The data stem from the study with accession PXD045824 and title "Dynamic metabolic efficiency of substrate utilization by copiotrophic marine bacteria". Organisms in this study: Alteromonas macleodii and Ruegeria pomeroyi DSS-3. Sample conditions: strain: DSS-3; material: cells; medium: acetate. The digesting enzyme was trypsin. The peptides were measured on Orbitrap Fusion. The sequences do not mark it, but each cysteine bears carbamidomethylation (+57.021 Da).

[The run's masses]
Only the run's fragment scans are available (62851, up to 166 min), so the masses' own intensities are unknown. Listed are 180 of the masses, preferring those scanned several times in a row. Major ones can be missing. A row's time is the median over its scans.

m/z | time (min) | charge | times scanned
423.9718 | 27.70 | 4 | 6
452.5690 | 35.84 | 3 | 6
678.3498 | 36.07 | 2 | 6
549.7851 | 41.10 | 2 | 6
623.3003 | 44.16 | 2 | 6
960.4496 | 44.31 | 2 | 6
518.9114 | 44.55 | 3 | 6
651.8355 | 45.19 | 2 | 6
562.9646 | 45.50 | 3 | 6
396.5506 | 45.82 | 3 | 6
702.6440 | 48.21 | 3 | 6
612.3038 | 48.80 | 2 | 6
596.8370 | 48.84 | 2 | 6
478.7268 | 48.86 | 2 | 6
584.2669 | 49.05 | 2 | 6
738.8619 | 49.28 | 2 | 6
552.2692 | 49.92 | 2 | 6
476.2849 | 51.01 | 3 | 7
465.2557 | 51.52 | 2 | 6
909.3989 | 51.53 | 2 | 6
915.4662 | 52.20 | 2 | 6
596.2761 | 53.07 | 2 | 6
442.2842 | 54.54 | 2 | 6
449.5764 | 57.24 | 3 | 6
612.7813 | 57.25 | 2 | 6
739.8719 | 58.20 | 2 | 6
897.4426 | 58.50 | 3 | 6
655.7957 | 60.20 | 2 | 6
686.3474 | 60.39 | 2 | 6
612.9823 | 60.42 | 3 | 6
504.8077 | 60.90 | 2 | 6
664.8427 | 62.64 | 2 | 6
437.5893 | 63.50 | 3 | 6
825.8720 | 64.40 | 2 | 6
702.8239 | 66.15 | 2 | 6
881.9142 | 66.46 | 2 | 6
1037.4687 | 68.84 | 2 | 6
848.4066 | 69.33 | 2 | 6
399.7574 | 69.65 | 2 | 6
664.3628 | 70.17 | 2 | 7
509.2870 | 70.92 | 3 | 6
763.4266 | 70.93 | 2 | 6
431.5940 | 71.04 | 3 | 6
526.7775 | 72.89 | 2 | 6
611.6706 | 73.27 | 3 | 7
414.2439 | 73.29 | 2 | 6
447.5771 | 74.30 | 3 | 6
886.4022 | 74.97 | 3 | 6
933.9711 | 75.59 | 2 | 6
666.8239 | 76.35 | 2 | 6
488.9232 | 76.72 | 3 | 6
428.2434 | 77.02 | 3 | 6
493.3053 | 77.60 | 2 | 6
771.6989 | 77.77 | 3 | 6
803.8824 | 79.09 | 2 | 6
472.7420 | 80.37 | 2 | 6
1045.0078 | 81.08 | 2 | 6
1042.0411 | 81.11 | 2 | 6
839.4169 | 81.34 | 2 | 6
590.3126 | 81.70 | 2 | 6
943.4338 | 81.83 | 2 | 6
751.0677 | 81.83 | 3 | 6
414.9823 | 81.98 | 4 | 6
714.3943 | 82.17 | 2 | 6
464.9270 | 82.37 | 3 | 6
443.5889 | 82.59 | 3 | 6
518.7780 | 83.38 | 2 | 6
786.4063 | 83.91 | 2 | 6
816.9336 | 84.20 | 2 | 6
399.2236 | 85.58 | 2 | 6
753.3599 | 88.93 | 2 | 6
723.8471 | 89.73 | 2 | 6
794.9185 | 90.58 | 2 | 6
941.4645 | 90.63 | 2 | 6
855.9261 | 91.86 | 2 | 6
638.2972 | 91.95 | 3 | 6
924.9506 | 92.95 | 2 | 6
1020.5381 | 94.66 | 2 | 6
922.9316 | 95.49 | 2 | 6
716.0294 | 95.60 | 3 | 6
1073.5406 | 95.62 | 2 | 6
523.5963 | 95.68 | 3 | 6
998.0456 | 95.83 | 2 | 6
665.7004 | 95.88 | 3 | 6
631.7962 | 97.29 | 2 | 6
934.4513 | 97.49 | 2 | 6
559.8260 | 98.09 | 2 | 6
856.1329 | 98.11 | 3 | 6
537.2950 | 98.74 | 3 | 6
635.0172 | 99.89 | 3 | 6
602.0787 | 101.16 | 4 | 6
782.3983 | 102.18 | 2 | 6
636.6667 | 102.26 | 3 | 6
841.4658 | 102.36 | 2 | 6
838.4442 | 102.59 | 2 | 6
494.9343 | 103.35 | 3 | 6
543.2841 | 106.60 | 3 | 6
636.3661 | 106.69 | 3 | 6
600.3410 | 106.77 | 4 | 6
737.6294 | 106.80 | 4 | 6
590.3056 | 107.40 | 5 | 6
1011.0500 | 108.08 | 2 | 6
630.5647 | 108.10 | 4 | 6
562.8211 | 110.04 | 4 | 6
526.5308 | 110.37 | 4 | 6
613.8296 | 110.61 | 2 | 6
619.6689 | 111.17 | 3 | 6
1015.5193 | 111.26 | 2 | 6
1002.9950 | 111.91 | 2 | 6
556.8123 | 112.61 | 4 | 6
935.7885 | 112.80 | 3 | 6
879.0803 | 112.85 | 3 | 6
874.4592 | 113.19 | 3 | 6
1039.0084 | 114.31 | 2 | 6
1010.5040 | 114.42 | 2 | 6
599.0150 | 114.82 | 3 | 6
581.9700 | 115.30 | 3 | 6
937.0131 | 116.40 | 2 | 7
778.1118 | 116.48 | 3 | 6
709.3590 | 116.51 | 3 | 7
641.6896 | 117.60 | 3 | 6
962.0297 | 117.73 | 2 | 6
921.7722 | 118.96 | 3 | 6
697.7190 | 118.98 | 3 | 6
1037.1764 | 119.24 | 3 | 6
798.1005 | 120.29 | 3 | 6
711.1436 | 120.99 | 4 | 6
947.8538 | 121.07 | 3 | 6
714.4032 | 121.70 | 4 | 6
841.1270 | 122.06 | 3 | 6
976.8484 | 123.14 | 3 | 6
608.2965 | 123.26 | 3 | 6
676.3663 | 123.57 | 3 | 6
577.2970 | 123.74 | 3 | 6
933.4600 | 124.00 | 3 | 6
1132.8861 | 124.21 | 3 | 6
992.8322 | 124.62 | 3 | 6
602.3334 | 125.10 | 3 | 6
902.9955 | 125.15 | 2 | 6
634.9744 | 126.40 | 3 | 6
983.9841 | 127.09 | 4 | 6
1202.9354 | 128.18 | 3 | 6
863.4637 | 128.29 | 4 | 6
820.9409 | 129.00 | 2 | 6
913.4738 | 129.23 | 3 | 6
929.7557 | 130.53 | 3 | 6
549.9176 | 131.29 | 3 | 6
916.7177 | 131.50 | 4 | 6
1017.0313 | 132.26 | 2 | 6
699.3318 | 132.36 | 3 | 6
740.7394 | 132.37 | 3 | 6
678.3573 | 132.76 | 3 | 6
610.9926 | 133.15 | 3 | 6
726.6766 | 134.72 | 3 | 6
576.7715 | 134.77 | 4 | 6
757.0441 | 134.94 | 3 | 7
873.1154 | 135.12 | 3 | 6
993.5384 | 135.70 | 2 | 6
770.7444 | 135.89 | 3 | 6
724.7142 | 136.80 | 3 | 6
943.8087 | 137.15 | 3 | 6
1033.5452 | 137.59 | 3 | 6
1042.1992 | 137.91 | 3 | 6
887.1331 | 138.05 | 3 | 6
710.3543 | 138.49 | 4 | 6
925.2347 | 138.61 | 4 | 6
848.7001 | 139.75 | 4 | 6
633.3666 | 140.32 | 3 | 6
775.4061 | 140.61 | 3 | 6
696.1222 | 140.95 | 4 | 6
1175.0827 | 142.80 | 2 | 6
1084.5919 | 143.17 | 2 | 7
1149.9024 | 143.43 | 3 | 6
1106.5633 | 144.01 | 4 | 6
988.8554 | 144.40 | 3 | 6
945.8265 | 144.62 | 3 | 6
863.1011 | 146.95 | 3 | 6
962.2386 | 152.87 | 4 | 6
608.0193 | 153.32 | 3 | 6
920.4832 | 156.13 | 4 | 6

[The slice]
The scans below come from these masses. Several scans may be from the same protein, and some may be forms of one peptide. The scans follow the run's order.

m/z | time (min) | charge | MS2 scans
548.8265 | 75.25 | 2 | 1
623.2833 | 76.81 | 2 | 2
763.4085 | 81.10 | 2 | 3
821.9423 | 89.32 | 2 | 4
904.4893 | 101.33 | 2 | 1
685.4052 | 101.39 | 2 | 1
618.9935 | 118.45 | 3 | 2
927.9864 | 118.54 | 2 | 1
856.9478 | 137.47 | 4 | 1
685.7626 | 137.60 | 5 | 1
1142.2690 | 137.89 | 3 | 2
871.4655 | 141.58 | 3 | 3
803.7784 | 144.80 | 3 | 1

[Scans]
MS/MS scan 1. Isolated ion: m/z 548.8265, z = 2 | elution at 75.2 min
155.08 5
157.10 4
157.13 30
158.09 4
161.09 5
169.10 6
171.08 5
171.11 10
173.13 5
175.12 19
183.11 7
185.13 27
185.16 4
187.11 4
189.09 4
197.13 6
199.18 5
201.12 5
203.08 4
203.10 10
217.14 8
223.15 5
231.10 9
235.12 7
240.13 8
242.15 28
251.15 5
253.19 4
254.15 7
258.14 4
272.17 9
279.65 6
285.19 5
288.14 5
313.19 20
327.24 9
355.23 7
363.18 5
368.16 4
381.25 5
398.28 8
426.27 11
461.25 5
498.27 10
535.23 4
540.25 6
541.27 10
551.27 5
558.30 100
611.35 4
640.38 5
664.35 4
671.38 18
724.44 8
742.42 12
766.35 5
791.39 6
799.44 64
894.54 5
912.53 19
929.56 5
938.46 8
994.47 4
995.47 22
Fragment ions:
558.30 y6+
799.44 y9+
157.13 a2+
242.15 int(IGA)
185.13 b2+
175.12 y1+
912.53 y10+
671.38 y7+
742.42 y8+
426.27 b5+
171.11 int(IG)
541.27 y6-NH3+
327.24 a4+
398.28 a5+
240.13 int(PAA)
355.23 b4+
169.10 int(PA)
279.65 y6++
461.25 y5+
158.09 y1-NH3+
Best match: ALIGALPAASGR
P(correct): 0.99
From: Zinc import ATP-binding protein ZnuC (znuC, Q5LUR8)

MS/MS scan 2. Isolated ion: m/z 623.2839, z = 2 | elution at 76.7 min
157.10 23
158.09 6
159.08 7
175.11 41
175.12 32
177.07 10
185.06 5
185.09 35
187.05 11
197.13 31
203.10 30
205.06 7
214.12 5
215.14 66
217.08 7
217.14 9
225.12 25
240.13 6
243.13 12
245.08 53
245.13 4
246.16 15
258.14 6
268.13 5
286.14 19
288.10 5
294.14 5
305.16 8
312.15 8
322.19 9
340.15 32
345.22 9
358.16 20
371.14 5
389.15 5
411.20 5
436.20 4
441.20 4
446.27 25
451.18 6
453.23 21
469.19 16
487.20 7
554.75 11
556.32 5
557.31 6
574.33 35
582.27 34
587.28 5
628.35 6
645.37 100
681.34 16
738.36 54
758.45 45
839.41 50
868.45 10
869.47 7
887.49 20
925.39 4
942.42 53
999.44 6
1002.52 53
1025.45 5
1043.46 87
Fragment ions: no assignments
Best match: no reliable match
A peptide near this m/z would explain some peaks: ELDELAQTVAR, 2+, precursor 622.83. Ions: y1+ 175.12, b2+ 243.13, y2+ 246.16, y3+ 345.22, b3+ 358.16, y4+ 446.27, y5+ 574.33, y6+ 645.37, y7+ 758.45, y8+ 887.49, y9+ 1002.52

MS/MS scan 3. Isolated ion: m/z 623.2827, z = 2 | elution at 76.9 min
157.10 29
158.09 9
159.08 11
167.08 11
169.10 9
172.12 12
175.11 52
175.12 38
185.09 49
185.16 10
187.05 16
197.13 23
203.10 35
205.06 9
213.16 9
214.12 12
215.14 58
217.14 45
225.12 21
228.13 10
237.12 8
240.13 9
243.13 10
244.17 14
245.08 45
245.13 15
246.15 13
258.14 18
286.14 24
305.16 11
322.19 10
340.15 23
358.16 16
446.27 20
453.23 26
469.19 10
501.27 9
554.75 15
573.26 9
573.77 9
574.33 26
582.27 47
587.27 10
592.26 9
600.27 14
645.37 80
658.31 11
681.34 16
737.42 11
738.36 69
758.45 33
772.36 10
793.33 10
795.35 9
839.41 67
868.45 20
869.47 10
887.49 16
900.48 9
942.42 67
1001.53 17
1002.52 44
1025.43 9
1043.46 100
Fragment ions: no assignments
Best match: unknown
A peptide near this m/z would explain some peaks: ELDELAQTVAR, 2+, precursor 622.83. Ions: y1+ 175.12, b2+ 243.13, y2+ 246.15, b3+ 358.16, y4+ 446.27, y5+ 574.33, y6+ 645.37, y7+ 758.45, y8+ 887.49, y9+ 1002.52

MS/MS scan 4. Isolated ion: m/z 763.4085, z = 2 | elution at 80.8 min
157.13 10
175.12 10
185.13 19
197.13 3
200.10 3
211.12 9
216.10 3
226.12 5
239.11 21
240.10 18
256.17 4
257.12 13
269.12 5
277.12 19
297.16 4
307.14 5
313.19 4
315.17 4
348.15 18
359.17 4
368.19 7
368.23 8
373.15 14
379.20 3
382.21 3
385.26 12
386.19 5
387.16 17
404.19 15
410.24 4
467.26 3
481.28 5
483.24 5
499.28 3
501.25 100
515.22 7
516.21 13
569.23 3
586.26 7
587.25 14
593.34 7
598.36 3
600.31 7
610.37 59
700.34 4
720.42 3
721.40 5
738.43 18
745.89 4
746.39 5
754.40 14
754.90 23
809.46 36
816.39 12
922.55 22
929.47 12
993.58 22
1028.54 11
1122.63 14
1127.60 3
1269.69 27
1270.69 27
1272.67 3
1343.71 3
Fragment ions:
610.37 y6+
809.46 y8+
1270.69 y12+ isotope
1269.69 y12+
754.90 prec-H2O++ isotope
993.58 y10+
922.55 y9+
239.11 b2-H2O+
185.13 int(AL)
277.12 int(FE)
240.10 b2-NH3+
348.15 int(FEA)
738.43 y7+
387.16 b3-NH3+
404.19 b3+
1122.63 y11+
587.25 b5-NH3+
754.40 prec-H2O++
257.12 b2+
516.21 b4-NH3+
385.26 y3+
157.13 int(AL-CO)
175.12 y1+
368.23 y3-NH3+
593.34 y6-NH3+
515.22 b4-H2O+
586.26 b5-H2O+
226.12 int(QP)
721.40 y7-NH3+
297.16 int(AQP)
700.34 b6-NH3+
313.19 int(LAQ)
256.17 int(ALA)
410.24 int(LAQP)
200.10 int(AQ)
Best match: QQFEALAQPGAPLR
P(correct): 0.99
From: Tetratricopeptide repeat-like domain-containing protein (SPO2330, Q5LR02)

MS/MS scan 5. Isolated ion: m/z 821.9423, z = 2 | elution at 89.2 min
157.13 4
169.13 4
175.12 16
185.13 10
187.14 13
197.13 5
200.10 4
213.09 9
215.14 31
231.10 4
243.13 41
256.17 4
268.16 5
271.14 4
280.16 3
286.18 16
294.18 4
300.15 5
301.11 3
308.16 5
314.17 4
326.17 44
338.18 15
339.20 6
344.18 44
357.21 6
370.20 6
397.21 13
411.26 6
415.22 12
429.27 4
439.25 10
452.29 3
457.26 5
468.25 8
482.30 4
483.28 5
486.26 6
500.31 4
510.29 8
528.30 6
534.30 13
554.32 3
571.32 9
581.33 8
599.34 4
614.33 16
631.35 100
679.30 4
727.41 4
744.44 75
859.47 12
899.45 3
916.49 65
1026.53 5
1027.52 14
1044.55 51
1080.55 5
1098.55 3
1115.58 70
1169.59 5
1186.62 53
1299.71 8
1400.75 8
Fragment ions:
631.35 y5+
744.44 y6+
1115.58 y10+
916.49 y8+
1186.62 y11+
1044.55 y9+
326.17 b3-H2O+
344.18 b3+
243.13 b2+
215.14 a2+
286.18 int(TLA)
175.12 y1+
614.33 y5-NH3+
338.18 y2+
1027.52 y9-NH3+
534.30 y4+
415.22 int(ETLA)
859.47 y7+
185.13 int(LA)
439.25 b4-H2O+
213.09 int(ET-H2O)
1400.75 y13+
1299.71 y12+
510.29 b5-H2O+
581.33 b6-H2O+
528.30 b5+
357.21 int(TLAA)
268.16 int(TLA-H2O)
1026.53 y9-H2O+
197.13 int(PV)
1169.59 y11-NH3+
294.18 int(PPV)
256.17 int(LAA)
231.10 int(ET)
271.14 int(AAQ)
200.10 int(AQ)
157.13 int(LA-CO)
599.34 b6+
500.31 a5+
169.13 int(PV-CO)
301.11 int(QGD)
899.45 b9+
1098.55 y10-NH3+
Best match: LETLAAQGDLPPVYR
P(correct): 0.99
From: Tetratricopeptide repeat-like domain-containing protein (SPO2330, Q5LR02)

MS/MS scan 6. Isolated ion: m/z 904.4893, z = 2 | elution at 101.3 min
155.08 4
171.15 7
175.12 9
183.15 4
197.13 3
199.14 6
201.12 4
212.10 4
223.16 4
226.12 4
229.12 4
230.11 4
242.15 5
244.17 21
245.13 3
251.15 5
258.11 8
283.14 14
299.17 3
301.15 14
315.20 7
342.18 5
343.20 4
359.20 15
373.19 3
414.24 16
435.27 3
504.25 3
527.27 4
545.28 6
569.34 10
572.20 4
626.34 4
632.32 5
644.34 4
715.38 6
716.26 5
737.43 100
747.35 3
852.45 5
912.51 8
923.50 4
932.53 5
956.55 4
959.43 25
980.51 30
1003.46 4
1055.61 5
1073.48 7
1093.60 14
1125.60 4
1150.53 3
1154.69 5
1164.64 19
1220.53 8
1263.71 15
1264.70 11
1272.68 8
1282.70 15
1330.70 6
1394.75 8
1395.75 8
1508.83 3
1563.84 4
Fragment ions:
737.43 y7+
980.51 y10+
1164.64 y12+
414.24 b4+
359.20 y3+
1263.71 y13+
301.15 b3+
1093.60 y11+
283.14 b3-H2O+
569.34 y5+
175.12 y1+
1395.75 y14+ isotope
1394.75 y14+
715.38 b7+
545.28 b5+
852.45 y8+
242.15 int(QL)
342.18 y3-NH3+
155.08 b2-H2O+
230.11 int(TQ)
626.34 b6-H2O+
343.20 int(TQL)
212.10 int(TQ-H2O)
644.34 b6+
923.50 y9+
373.19 int(QLM)
245.13 int(LM)
Best match: ATQLMVALGADPAPLPSR
P(correct): 0.99
From: Tetratricopeptide repeat-like domain-containing protein (SPO2330, Q5LR02)
Another precursor seems to contribute: GDGSDGTFNPDDWMAPK, 2+, precursor 905.37. Ions: y2+ 244.17, y3+ 315.20, y5+ 632.32, y6+ 747.35, y8+ 959.43, y9+ 1073.48

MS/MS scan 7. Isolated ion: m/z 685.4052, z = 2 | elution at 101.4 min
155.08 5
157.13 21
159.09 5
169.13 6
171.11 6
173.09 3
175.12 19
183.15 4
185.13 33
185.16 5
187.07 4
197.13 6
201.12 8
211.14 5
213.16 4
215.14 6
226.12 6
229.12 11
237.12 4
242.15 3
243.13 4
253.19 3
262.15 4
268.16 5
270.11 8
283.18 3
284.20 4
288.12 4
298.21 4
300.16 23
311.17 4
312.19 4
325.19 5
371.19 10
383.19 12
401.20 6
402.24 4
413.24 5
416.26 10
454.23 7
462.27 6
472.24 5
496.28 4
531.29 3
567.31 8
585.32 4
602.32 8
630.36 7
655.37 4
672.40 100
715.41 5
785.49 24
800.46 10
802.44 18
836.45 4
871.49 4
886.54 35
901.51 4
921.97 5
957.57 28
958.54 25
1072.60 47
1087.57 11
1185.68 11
Fragment ions:
672.40 y6+
1072.60 y10+
886.54 y8+
185.13 b2+
957.57 y9+
785.49 y7+
300.16 int(AID)
157.13 a2+
175.12 y1+
1185.68 y11+
229.12 int(ID)
371.19 int(AIDA)
201.12 int(TV)
270.11 int(DAT-H2O)
567.31 b6-H2O+
197.13 int(TL-H2O)
401.20 int(IDAT)
462.27 y4+
215.14 int(TL)
413.24 b4+
211.14 int(LP)
155.08 int(AT-H2O)
655.37 y6-NH3+
187.07 int(DA)
585.32 b6+
262.15 y2+
288.12 int(DAT)
298.21 b3+
183.15 int(LP-CO)
173.09 int(AT)
Best match: LAIDATLPITVSR
P(correct): 0.99
From: Zinc import ATP-binding protein ZnuC (znuC, Q5LUR8)

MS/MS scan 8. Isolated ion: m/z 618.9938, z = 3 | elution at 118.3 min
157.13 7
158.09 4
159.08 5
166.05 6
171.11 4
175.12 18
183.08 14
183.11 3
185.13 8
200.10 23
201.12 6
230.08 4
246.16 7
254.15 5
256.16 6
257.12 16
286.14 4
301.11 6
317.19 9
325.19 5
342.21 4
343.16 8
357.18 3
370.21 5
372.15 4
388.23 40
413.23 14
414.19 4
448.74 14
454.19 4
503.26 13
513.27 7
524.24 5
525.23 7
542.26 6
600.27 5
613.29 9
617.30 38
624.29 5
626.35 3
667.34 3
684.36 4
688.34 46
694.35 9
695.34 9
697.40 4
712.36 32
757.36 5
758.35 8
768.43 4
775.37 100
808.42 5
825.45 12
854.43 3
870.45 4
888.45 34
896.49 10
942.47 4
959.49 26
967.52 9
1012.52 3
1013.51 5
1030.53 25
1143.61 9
Fragment ions:
775.37 y8+
688.34 y7+
388.23 y4+
617.30 y6+
888.45 y9+
712.36 b8+
959.49 y10+
1030.53 y11+
200.10 b2+
175.12 y1+
257.12 b3+
183.08 b2-NH3+
503.26 y5+
825.45 b9+
896.49 b10+
694.35 b8-H2O+
613.29 b7+
1143.61 y12+
317.19 y3+
967.52 b11+
758.35 y8-NH3+
343.16 int(GLGD)
185.13 int(IA)
157.13 int(IA-CO)
246.16 y2+
525.23 b6-NH3+
542.26 b6+
256.16 int(IAA)
301.11 int(AND)
201.12 int(LS)
600.27 y6-NH3+
1013.51 y11-NH3+
757.36 y8-H2O+
370.21 b4+
159.08 int(SA)
808.42 b9-NH3+
942.47 y10-NH3+
342.21 a4+
158.09 y1-NH3+
171.11 int(GL)
286.14 int(LGD)
230.08 int(ND)
870.45 y9-H2O+
372.15 int(ANDA)
183.11 int(LS-H2O)
357.18 int(LGDA)
1012.52 y11-H2O+
Best match: AQGLGDAVIAALSANDAAAR
P(correct): 0.99
From: Tetratricopeptide repeat-like domain-containing protein (SPO2330, Q5LR02)

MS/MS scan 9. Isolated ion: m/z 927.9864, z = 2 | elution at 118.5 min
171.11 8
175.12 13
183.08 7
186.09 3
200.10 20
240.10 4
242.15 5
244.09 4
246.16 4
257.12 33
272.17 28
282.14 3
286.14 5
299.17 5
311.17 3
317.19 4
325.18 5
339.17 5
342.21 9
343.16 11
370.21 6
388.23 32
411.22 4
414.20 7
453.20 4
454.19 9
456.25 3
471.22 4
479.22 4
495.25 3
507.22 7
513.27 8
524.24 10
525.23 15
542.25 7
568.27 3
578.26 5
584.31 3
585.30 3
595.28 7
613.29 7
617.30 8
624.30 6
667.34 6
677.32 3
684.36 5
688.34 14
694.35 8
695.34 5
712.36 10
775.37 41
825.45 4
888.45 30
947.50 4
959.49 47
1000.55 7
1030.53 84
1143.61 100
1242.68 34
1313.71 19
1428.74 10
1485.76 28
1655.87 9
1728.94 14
The same neutral mass as scan 8, in a different charge state and at about the same time. Recurring here: scan 8's y4+, y6+, y7+, y8+, y9+, y10+, y11+ and y12+.
Fragment ions:
1143.61 y12+
1030.53 y11+
959.49 y10+
775.37 y8+
1242.68 y13+
257.12 b3+
388.23 y4+
888.45 y9+
1485.76 y16+
200.10 b2+
1313.71 y14+
525.23 b6-NH3+
688.34 y7+
175.12 y1+
343.16 int(GLGD)
1428.74 y15+
712.36 b8+
524.24 b6-H2O+
1655.87 y18+
342.21 a4+
171.11 int(GL)
617.30 y6+
694.35 b8-H2O+
613.29 b7+
183.08 b2-NH3+
542.25 b6+
595.28 b7-H2O+
370.21 b4+
286.14 int(LGD)
299.17 int(QGL)
684.36 a8+
246.16 y2+
825.45 b9+
240.10 b3-NH3+
244.09 int(GDA)
317.19 y3+
186.09 int(QG)
585.30 a7+
Best match: AQGLGDAVIAALSANDAAAR
P(correct): 0.99
From: Tetratricopeptide repeat-like domain-containing protein (SPO2330, Q5LR02)

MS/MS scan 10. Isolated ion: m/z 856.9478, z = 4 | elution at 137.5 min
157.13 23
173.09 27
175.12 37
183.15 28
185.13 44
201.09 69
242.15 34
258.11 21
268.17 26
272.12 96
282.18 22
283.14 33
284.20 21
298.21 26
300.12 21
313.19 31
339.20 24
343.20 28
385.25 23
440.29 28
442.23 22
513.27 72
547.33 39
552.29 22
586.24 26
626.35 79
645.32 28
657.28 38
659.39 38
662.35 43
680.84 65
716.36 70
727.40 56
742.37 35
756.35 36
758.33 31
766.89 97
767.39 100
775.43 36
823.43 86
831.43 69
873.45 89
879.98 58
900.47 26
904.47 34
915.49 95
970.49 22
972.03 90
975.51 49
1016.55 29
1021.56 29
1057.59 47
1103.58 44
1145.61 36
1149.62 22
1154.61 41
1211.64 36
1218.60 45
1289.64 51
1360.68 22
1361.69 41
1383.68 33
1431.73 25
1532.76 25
Fragment ions:
767.39 y17++ isotope
766.89 y17++
272.12 b3+
915.49 y20++
972.03 y21++
823.43 y18++
626.35 b7+
513.27 b6+
716.36 y16++
201.09 b2+
831.43 y9+
680.84 y15++
879.98 y19++
727.40 b8+
1289.64 y14+
1218.60 y13+
1103.58 y12+
185.13 int(AL)
659.39 y7+
175.12 y1+
242.15 int(ALG)
1383.68 b16+
313.19 int(ALGA)
1016.55 y11+
1021.56 y22++
343.20 int(GAIT)
645.32 y14++
173.09 a2+
298.21 int(LAL)
1532.76 y17+
1431.73 y16+
157.13 int(AL-CO)
442.23 b5+
552.29 y12++
1149.62 y26++
1360.68 y15+
300.12 int(PDS)
284.20 int(AVL)
258.11 int(AAD)
Best match: AEALGAITPDSTGGAAVLALLTAAADSGKGDTAAAVAR
P(correct): 0.90
From: Tetratricopeptide repeat-like domain-containing protein (SPO2330, Q5LR02)

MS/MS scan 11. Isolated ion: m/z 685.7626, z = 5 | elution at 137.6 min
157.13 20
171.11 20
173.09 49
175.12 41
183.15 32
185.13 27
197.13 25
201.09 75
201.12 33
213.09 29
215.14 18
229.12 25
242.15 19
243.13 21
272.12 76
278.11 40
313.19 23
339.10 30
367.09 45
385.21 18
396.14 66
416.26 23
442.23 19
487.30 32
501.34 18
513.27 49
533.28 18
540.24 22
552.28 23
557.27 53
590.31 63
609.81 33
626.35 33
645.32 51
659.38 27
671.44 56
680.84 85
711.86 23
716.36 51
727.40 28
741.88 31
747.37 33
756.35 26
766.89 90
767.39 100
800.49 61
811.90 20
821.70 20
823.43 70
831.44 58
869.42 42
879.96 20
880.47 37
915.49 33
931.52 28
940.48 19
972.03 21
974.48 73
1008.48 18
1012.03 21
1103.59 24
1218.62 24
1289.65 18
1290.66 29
The same neutral mass as scan 10, at another charge and at about the same time. Recurring here: scan 10's y14++, y15++, y16++, y17++, y18++, y19++, y20++ and y21++.
Fragment ions:
767.39 y17++ isotope
766.89 y17++
680.84 y15++
272.12 b3+
201.09 b2+
823.43 y18++
831.44 y9+
645.32 y14++
716.36 y16++
173.09 a2+
513.27 b6+
175.12 y1+
880.47 y19++ isotope
609.81 y13++
626.35 b7+
915.49 y20++
487.30 y5+
213.09 int(PD)
727.40 b8+
185.13 int(AL)
659.38 y7+
197.13 int(IT-H2O)
1103.59 y12+
1218.62 y13+
313.19 int(ALGA)
416.26 y4+
972.03 y21++
171.11 int(LG)
157.13 int(AL-CO)
879.96 y19++
442.23 b5+
242.15 int(ALG)
215.14 int(IT)
385.21 b4+
1289.65 y14+
Best match: AEALGAITPDSTGGAAVLALLTAAADSGKGDTAAAVAR
P(correct): 0.99
From: Tetratricopeptide repeat-like domain-containing protein (SPO2330, Q5LR02)

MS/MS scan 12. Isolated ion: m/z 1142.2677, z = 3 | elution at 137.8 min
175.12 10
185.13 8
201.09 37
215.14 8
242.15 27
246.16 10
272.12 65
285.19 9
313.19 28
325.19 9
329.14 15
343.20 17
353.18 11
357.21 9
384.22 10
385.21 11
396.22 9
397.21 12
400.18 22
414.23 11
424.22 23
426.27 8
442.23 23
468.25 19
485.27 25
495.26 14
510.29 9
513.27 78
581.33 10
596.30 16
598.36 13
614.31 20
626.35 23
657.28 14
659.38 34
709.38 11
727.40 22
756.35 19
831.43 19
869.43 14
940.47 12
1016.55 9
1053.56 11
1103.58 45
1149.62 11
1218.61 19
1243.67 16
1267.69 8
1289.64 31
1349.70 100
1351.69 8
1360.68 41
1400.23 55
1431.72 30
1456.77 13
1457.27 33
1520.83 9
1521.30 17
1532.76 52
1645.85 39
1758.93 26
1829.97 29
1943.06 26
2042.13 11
The same neutral mass as scan 11, in a different charge state and at about the same time. Shared peaks include that scan's b7+, b8+, y1+, y7+, y9+, y12+, y13+ and y14+.
Fragment ions:
1349.70 y30++
513.27 b6+
272.12 b3+
1400.23 y31++
1532.76 y17+
1103.58 y12+
1360.68 y15+
1645.85 y18+
201.09 b2+
659.38 y7+
1457.27 y32++ isotope
1289.64 y14+
1431.72 y16+
1829.97 y20+
313.19 int(ALGA)
242.15 int(ALG)
1758.93 y19+
1943.06 y21+
485.27 a6+
424.22 b5-H2O+
626.35 b7+
442.23 b5+
727.40 b8+
1218.61 y13+
831.43 y9+
343.20 int(GAIT)
1243.67 y28++
329.14 int(AAAD)
495.26 b6-H2O+
1456.77 y32++
598.36 a7+
2042.13 y22+
414.23 a5+
385.21 b4+
709.38 b8-H2O+
1149.62 y26++
246.16 y2+
175.12 y1+
357.21 a4+
1016.55 y11+
215.14 int(IT)
185.13 int(AL)
Best match: AEALGAITPDSTGGAAVLALLTAAADSGKGDTAAAVAR
P(correct): 0.99
From: Tetratricopeptide repeat-like domain-containing protein (SPO2330, Q5LR02)

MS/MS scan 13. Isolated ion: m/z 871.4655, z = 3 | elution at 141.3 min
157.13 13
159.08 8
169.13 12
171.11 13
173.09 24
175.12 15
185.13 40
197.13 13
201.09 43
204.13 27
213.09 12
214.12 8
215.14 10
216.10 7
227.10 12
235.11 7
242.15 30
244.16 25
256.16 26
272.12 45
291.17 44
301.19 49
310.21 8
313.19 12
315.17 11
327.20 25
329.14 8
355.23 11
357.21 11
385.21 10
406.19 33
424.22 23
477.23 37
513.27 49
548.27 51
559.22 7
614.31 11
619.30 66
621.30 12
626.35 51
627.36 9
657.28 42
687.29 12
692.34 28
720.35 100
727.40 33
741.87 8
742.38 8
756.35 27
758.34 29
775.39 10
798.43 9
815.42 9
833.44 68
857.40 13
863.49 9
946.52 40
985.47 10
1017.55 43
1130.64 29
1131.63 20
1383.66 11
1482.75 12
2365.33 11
Relative to scan 10, this peptide measures about 812.39 Da lighter. The peaks in common include scan 10's b2+, b3+, b6+, b7+, b8+ and b16+.
Fragment ions:
720.35 y8+
833.44 y9+
619.30 y7+
548.27 y6+
626.35 b7+
513.27 b6+
272.12 b3+
291.17 y3+
201.09 b2+
1017.55 y11+
185.13 int(AL)
946.52 y10+
477.23 y5+
727.40 b8+
406.19 y4+
242.15 int(ALG)
1130.64 y12+
204.13 y2+
173.09 a2+
424.22 b5-H2O+
197.13 int(IT-H2O)
157.13 int(AL-CO)
171.11 int(LG)
213.09 int(PD)
313.19 int(ALGA)
1482.75 b17+
355.23 int(LGAI)
1383.66 b16+
357.21 a4+
315.17 int(TAAA)
385.21 b4+
215.14 int(IT)
815.42 y9-H2O+
329.14 int(AAAD)
159.08 int(TG)
214.12 int(AAA)
216.10 int(TGG)
Best match: AEALGAITPDSTGGAAVLALLTAAADSGK
P(correct): 0.99
From: Tetratricopeptide repeat-like domain-containing protein (SPO2330, Q5LR02)

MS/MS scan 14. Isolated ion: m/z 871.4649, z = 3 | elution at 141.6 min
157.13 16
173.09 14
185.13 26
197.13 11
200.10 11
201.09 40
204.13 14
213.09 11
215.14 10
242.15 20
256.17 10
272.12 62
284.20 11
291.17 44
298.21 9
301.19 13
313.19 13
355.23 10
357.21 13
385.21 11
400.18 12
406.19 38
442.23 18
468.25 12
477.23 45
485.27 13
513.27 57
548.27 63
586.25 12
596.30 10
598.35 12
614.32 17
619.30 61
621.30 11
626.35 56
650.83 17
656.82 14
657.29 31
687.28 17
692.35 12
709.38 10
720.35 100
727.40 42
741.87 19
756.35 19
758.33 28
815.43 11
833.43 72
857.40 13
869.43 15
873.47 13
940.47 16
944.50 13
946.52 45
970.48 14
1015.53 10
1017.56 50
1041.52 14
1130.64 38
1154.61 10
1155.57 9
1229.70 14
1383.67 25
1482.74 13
The same precursor as scan 13 and at about the same time. The peaks in common include scan 13's y5+, y6+, y7+, y8+, y9+, y10+, y11+ and y12+.
Fragment ions:
720.35 y8+
833.43 y9+
548.27 y6+
272.12 b3+
619.30 y7+
513.27 b6+
626.35 b7+
1017.56 y11+
946.52 y10+
477.23 y5+
291.17 y3+
727.40 b8+
201.09 b2+
406.19 y4+
1130.64 y12+
185.13 int(AL)
1383.67 b16+
242.15 int(ALG)
442.23 b5+
157.13 int(AL-CO)
1229.70 y13+
204.13 y2+
173.09 a2+
485.27 a6+
313.19 int(ALGA)
357.21 a4+
1482.74 b17+
598.35 a7+
385.21 b4+
200.10 int(GAA)
197.13 int(IT-H2O)
284.20 int(AVL)
213.09 int(PD)
815.43 y9-H2O+
709.38 b8-H2O+
215.14 int(IT)
355.23 int(LGAI)
298.21 int(LAL)
Best match: AEALGAITPDSTGGAAVLALLTAAADSGK
P(correct): 0.99
From: Tetratricopeptide repeat-like domain-containing protein (SPO2330, Q5LR02)

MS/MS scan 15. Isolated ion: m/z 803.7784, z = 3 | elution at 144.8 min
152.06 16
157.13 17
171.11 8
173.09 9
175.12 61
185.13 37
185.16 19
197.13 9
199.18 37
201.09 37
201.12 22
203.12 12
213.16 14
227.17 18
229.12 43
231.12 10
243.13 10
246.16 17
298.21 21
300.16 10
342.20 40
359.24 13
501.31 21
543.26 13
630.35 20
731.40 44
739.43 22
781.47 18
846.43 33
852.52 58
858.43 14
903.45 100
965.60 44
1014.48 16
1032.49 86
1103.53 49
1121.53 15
Fragment ions:
903.45 y9+
1032.49 y10+
175.12 y1+
852.52 b8+
1103.53 y11+
731.40 y7+
965.60 b9+
229.12 int(ID)
342.20 int(LID)
201.09 int(AE)
185.13 int(LA)
199.18 a2+
846.43 y8+
201.12 int(ID-CO)
298.21 b3+
501.31 y5+
630.35 y6+
227.17 b2+
781.47 b7+
246.16 y2+
157.13 int(LA-CO)
1014.48 y10-H2O+
359.24 y3+
543.26 y11-H2O++
243.13 int(LE)
300.16 int(DIA)
173.09 int(AE-CO)
Best match: LLALEQLALIDIAEGDTEAALAR
P(correct): 0.99
From: Tetratricopeptide repeat-like domain-containing protein (SPO2330, Q5LR02)

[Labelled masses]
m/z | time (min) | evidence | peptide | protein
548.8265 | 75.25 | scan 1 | ALIGALPAASGR | znuC
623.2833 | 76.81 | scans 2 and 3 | unlabelled | -
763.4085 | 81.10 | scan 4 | QQFEALAQPGAPLR | Tetratricopeptide repeat-like domain-containing protein (Q5LR02)
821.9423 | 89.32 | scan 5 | LETLAAQGDLPPVYR | Tetratricopeptide repeat-like domain-containing protein (Q5LR02)
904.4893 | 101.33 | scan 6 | ATQLMVALGADPAPLPSR | Tetratricopeptide repeat-like domain-containing protein (Q5LR02)
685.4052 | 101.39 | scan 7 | LAIDATLPITVSR | znuC
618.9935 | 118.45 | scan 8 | AQGLGDAVIAALSANDAAAR | Tetratricopeptide repeat-like domain-containing protein (Q5LR02)
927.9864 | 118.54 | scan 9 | AQGLGDAVIAALSANDAAAR | Tetratricopeptide repeat-like domain-containing protein (Q5LR02)
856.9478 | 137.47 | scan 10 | AEALGAITPDSTGGAAVLALLTAAADSGKGDTAAAVAR | Tetratricopeptide repeat-like domain-containing protein (Q5LR02)
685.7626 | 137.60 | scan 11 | AEALGAITPDSTGGAAVLALLTAAADSGKGDTAAAVAR | Tetratricopeptide repeat-like domain-containing protein (Q5LR02)
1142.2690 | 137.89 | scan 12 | AEALGAITPDSTGGAAVLALLTAAADSGKGDTAAAVAR | Tetratricopeptide repeat-like domain-containing protein (Q5LR02)
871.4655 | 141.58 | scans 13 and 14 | AEALGAITPDSTGGAAVLALLTAAADSGK | Tetratricopeptide repeat-like domain-containing protein (Q5LR02)
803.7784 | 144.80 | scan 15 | LLALEQLALIDIAEGDTEAALAR | Tetratricopeptide repeat-like domain-containing protein (Q5LR02)

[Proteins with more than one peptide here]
- Scans 1 and 7: 2 peptides of Zinc import ATP-binding protein ZnuC (znuC, Q5LUR8). These scans cover residues 50-61 and 77-89 of its 256 residues.
- Scans 4, 5, 6, 8, 9, 10, 11, 12, 13, 14 and 15: 7 peptides of Tetratricopeptide repeat-like domain-containing protein (SPO2330, Q5LR02). These scans cover residues 91-163, 185-221 and 239-256 of its 258 residues.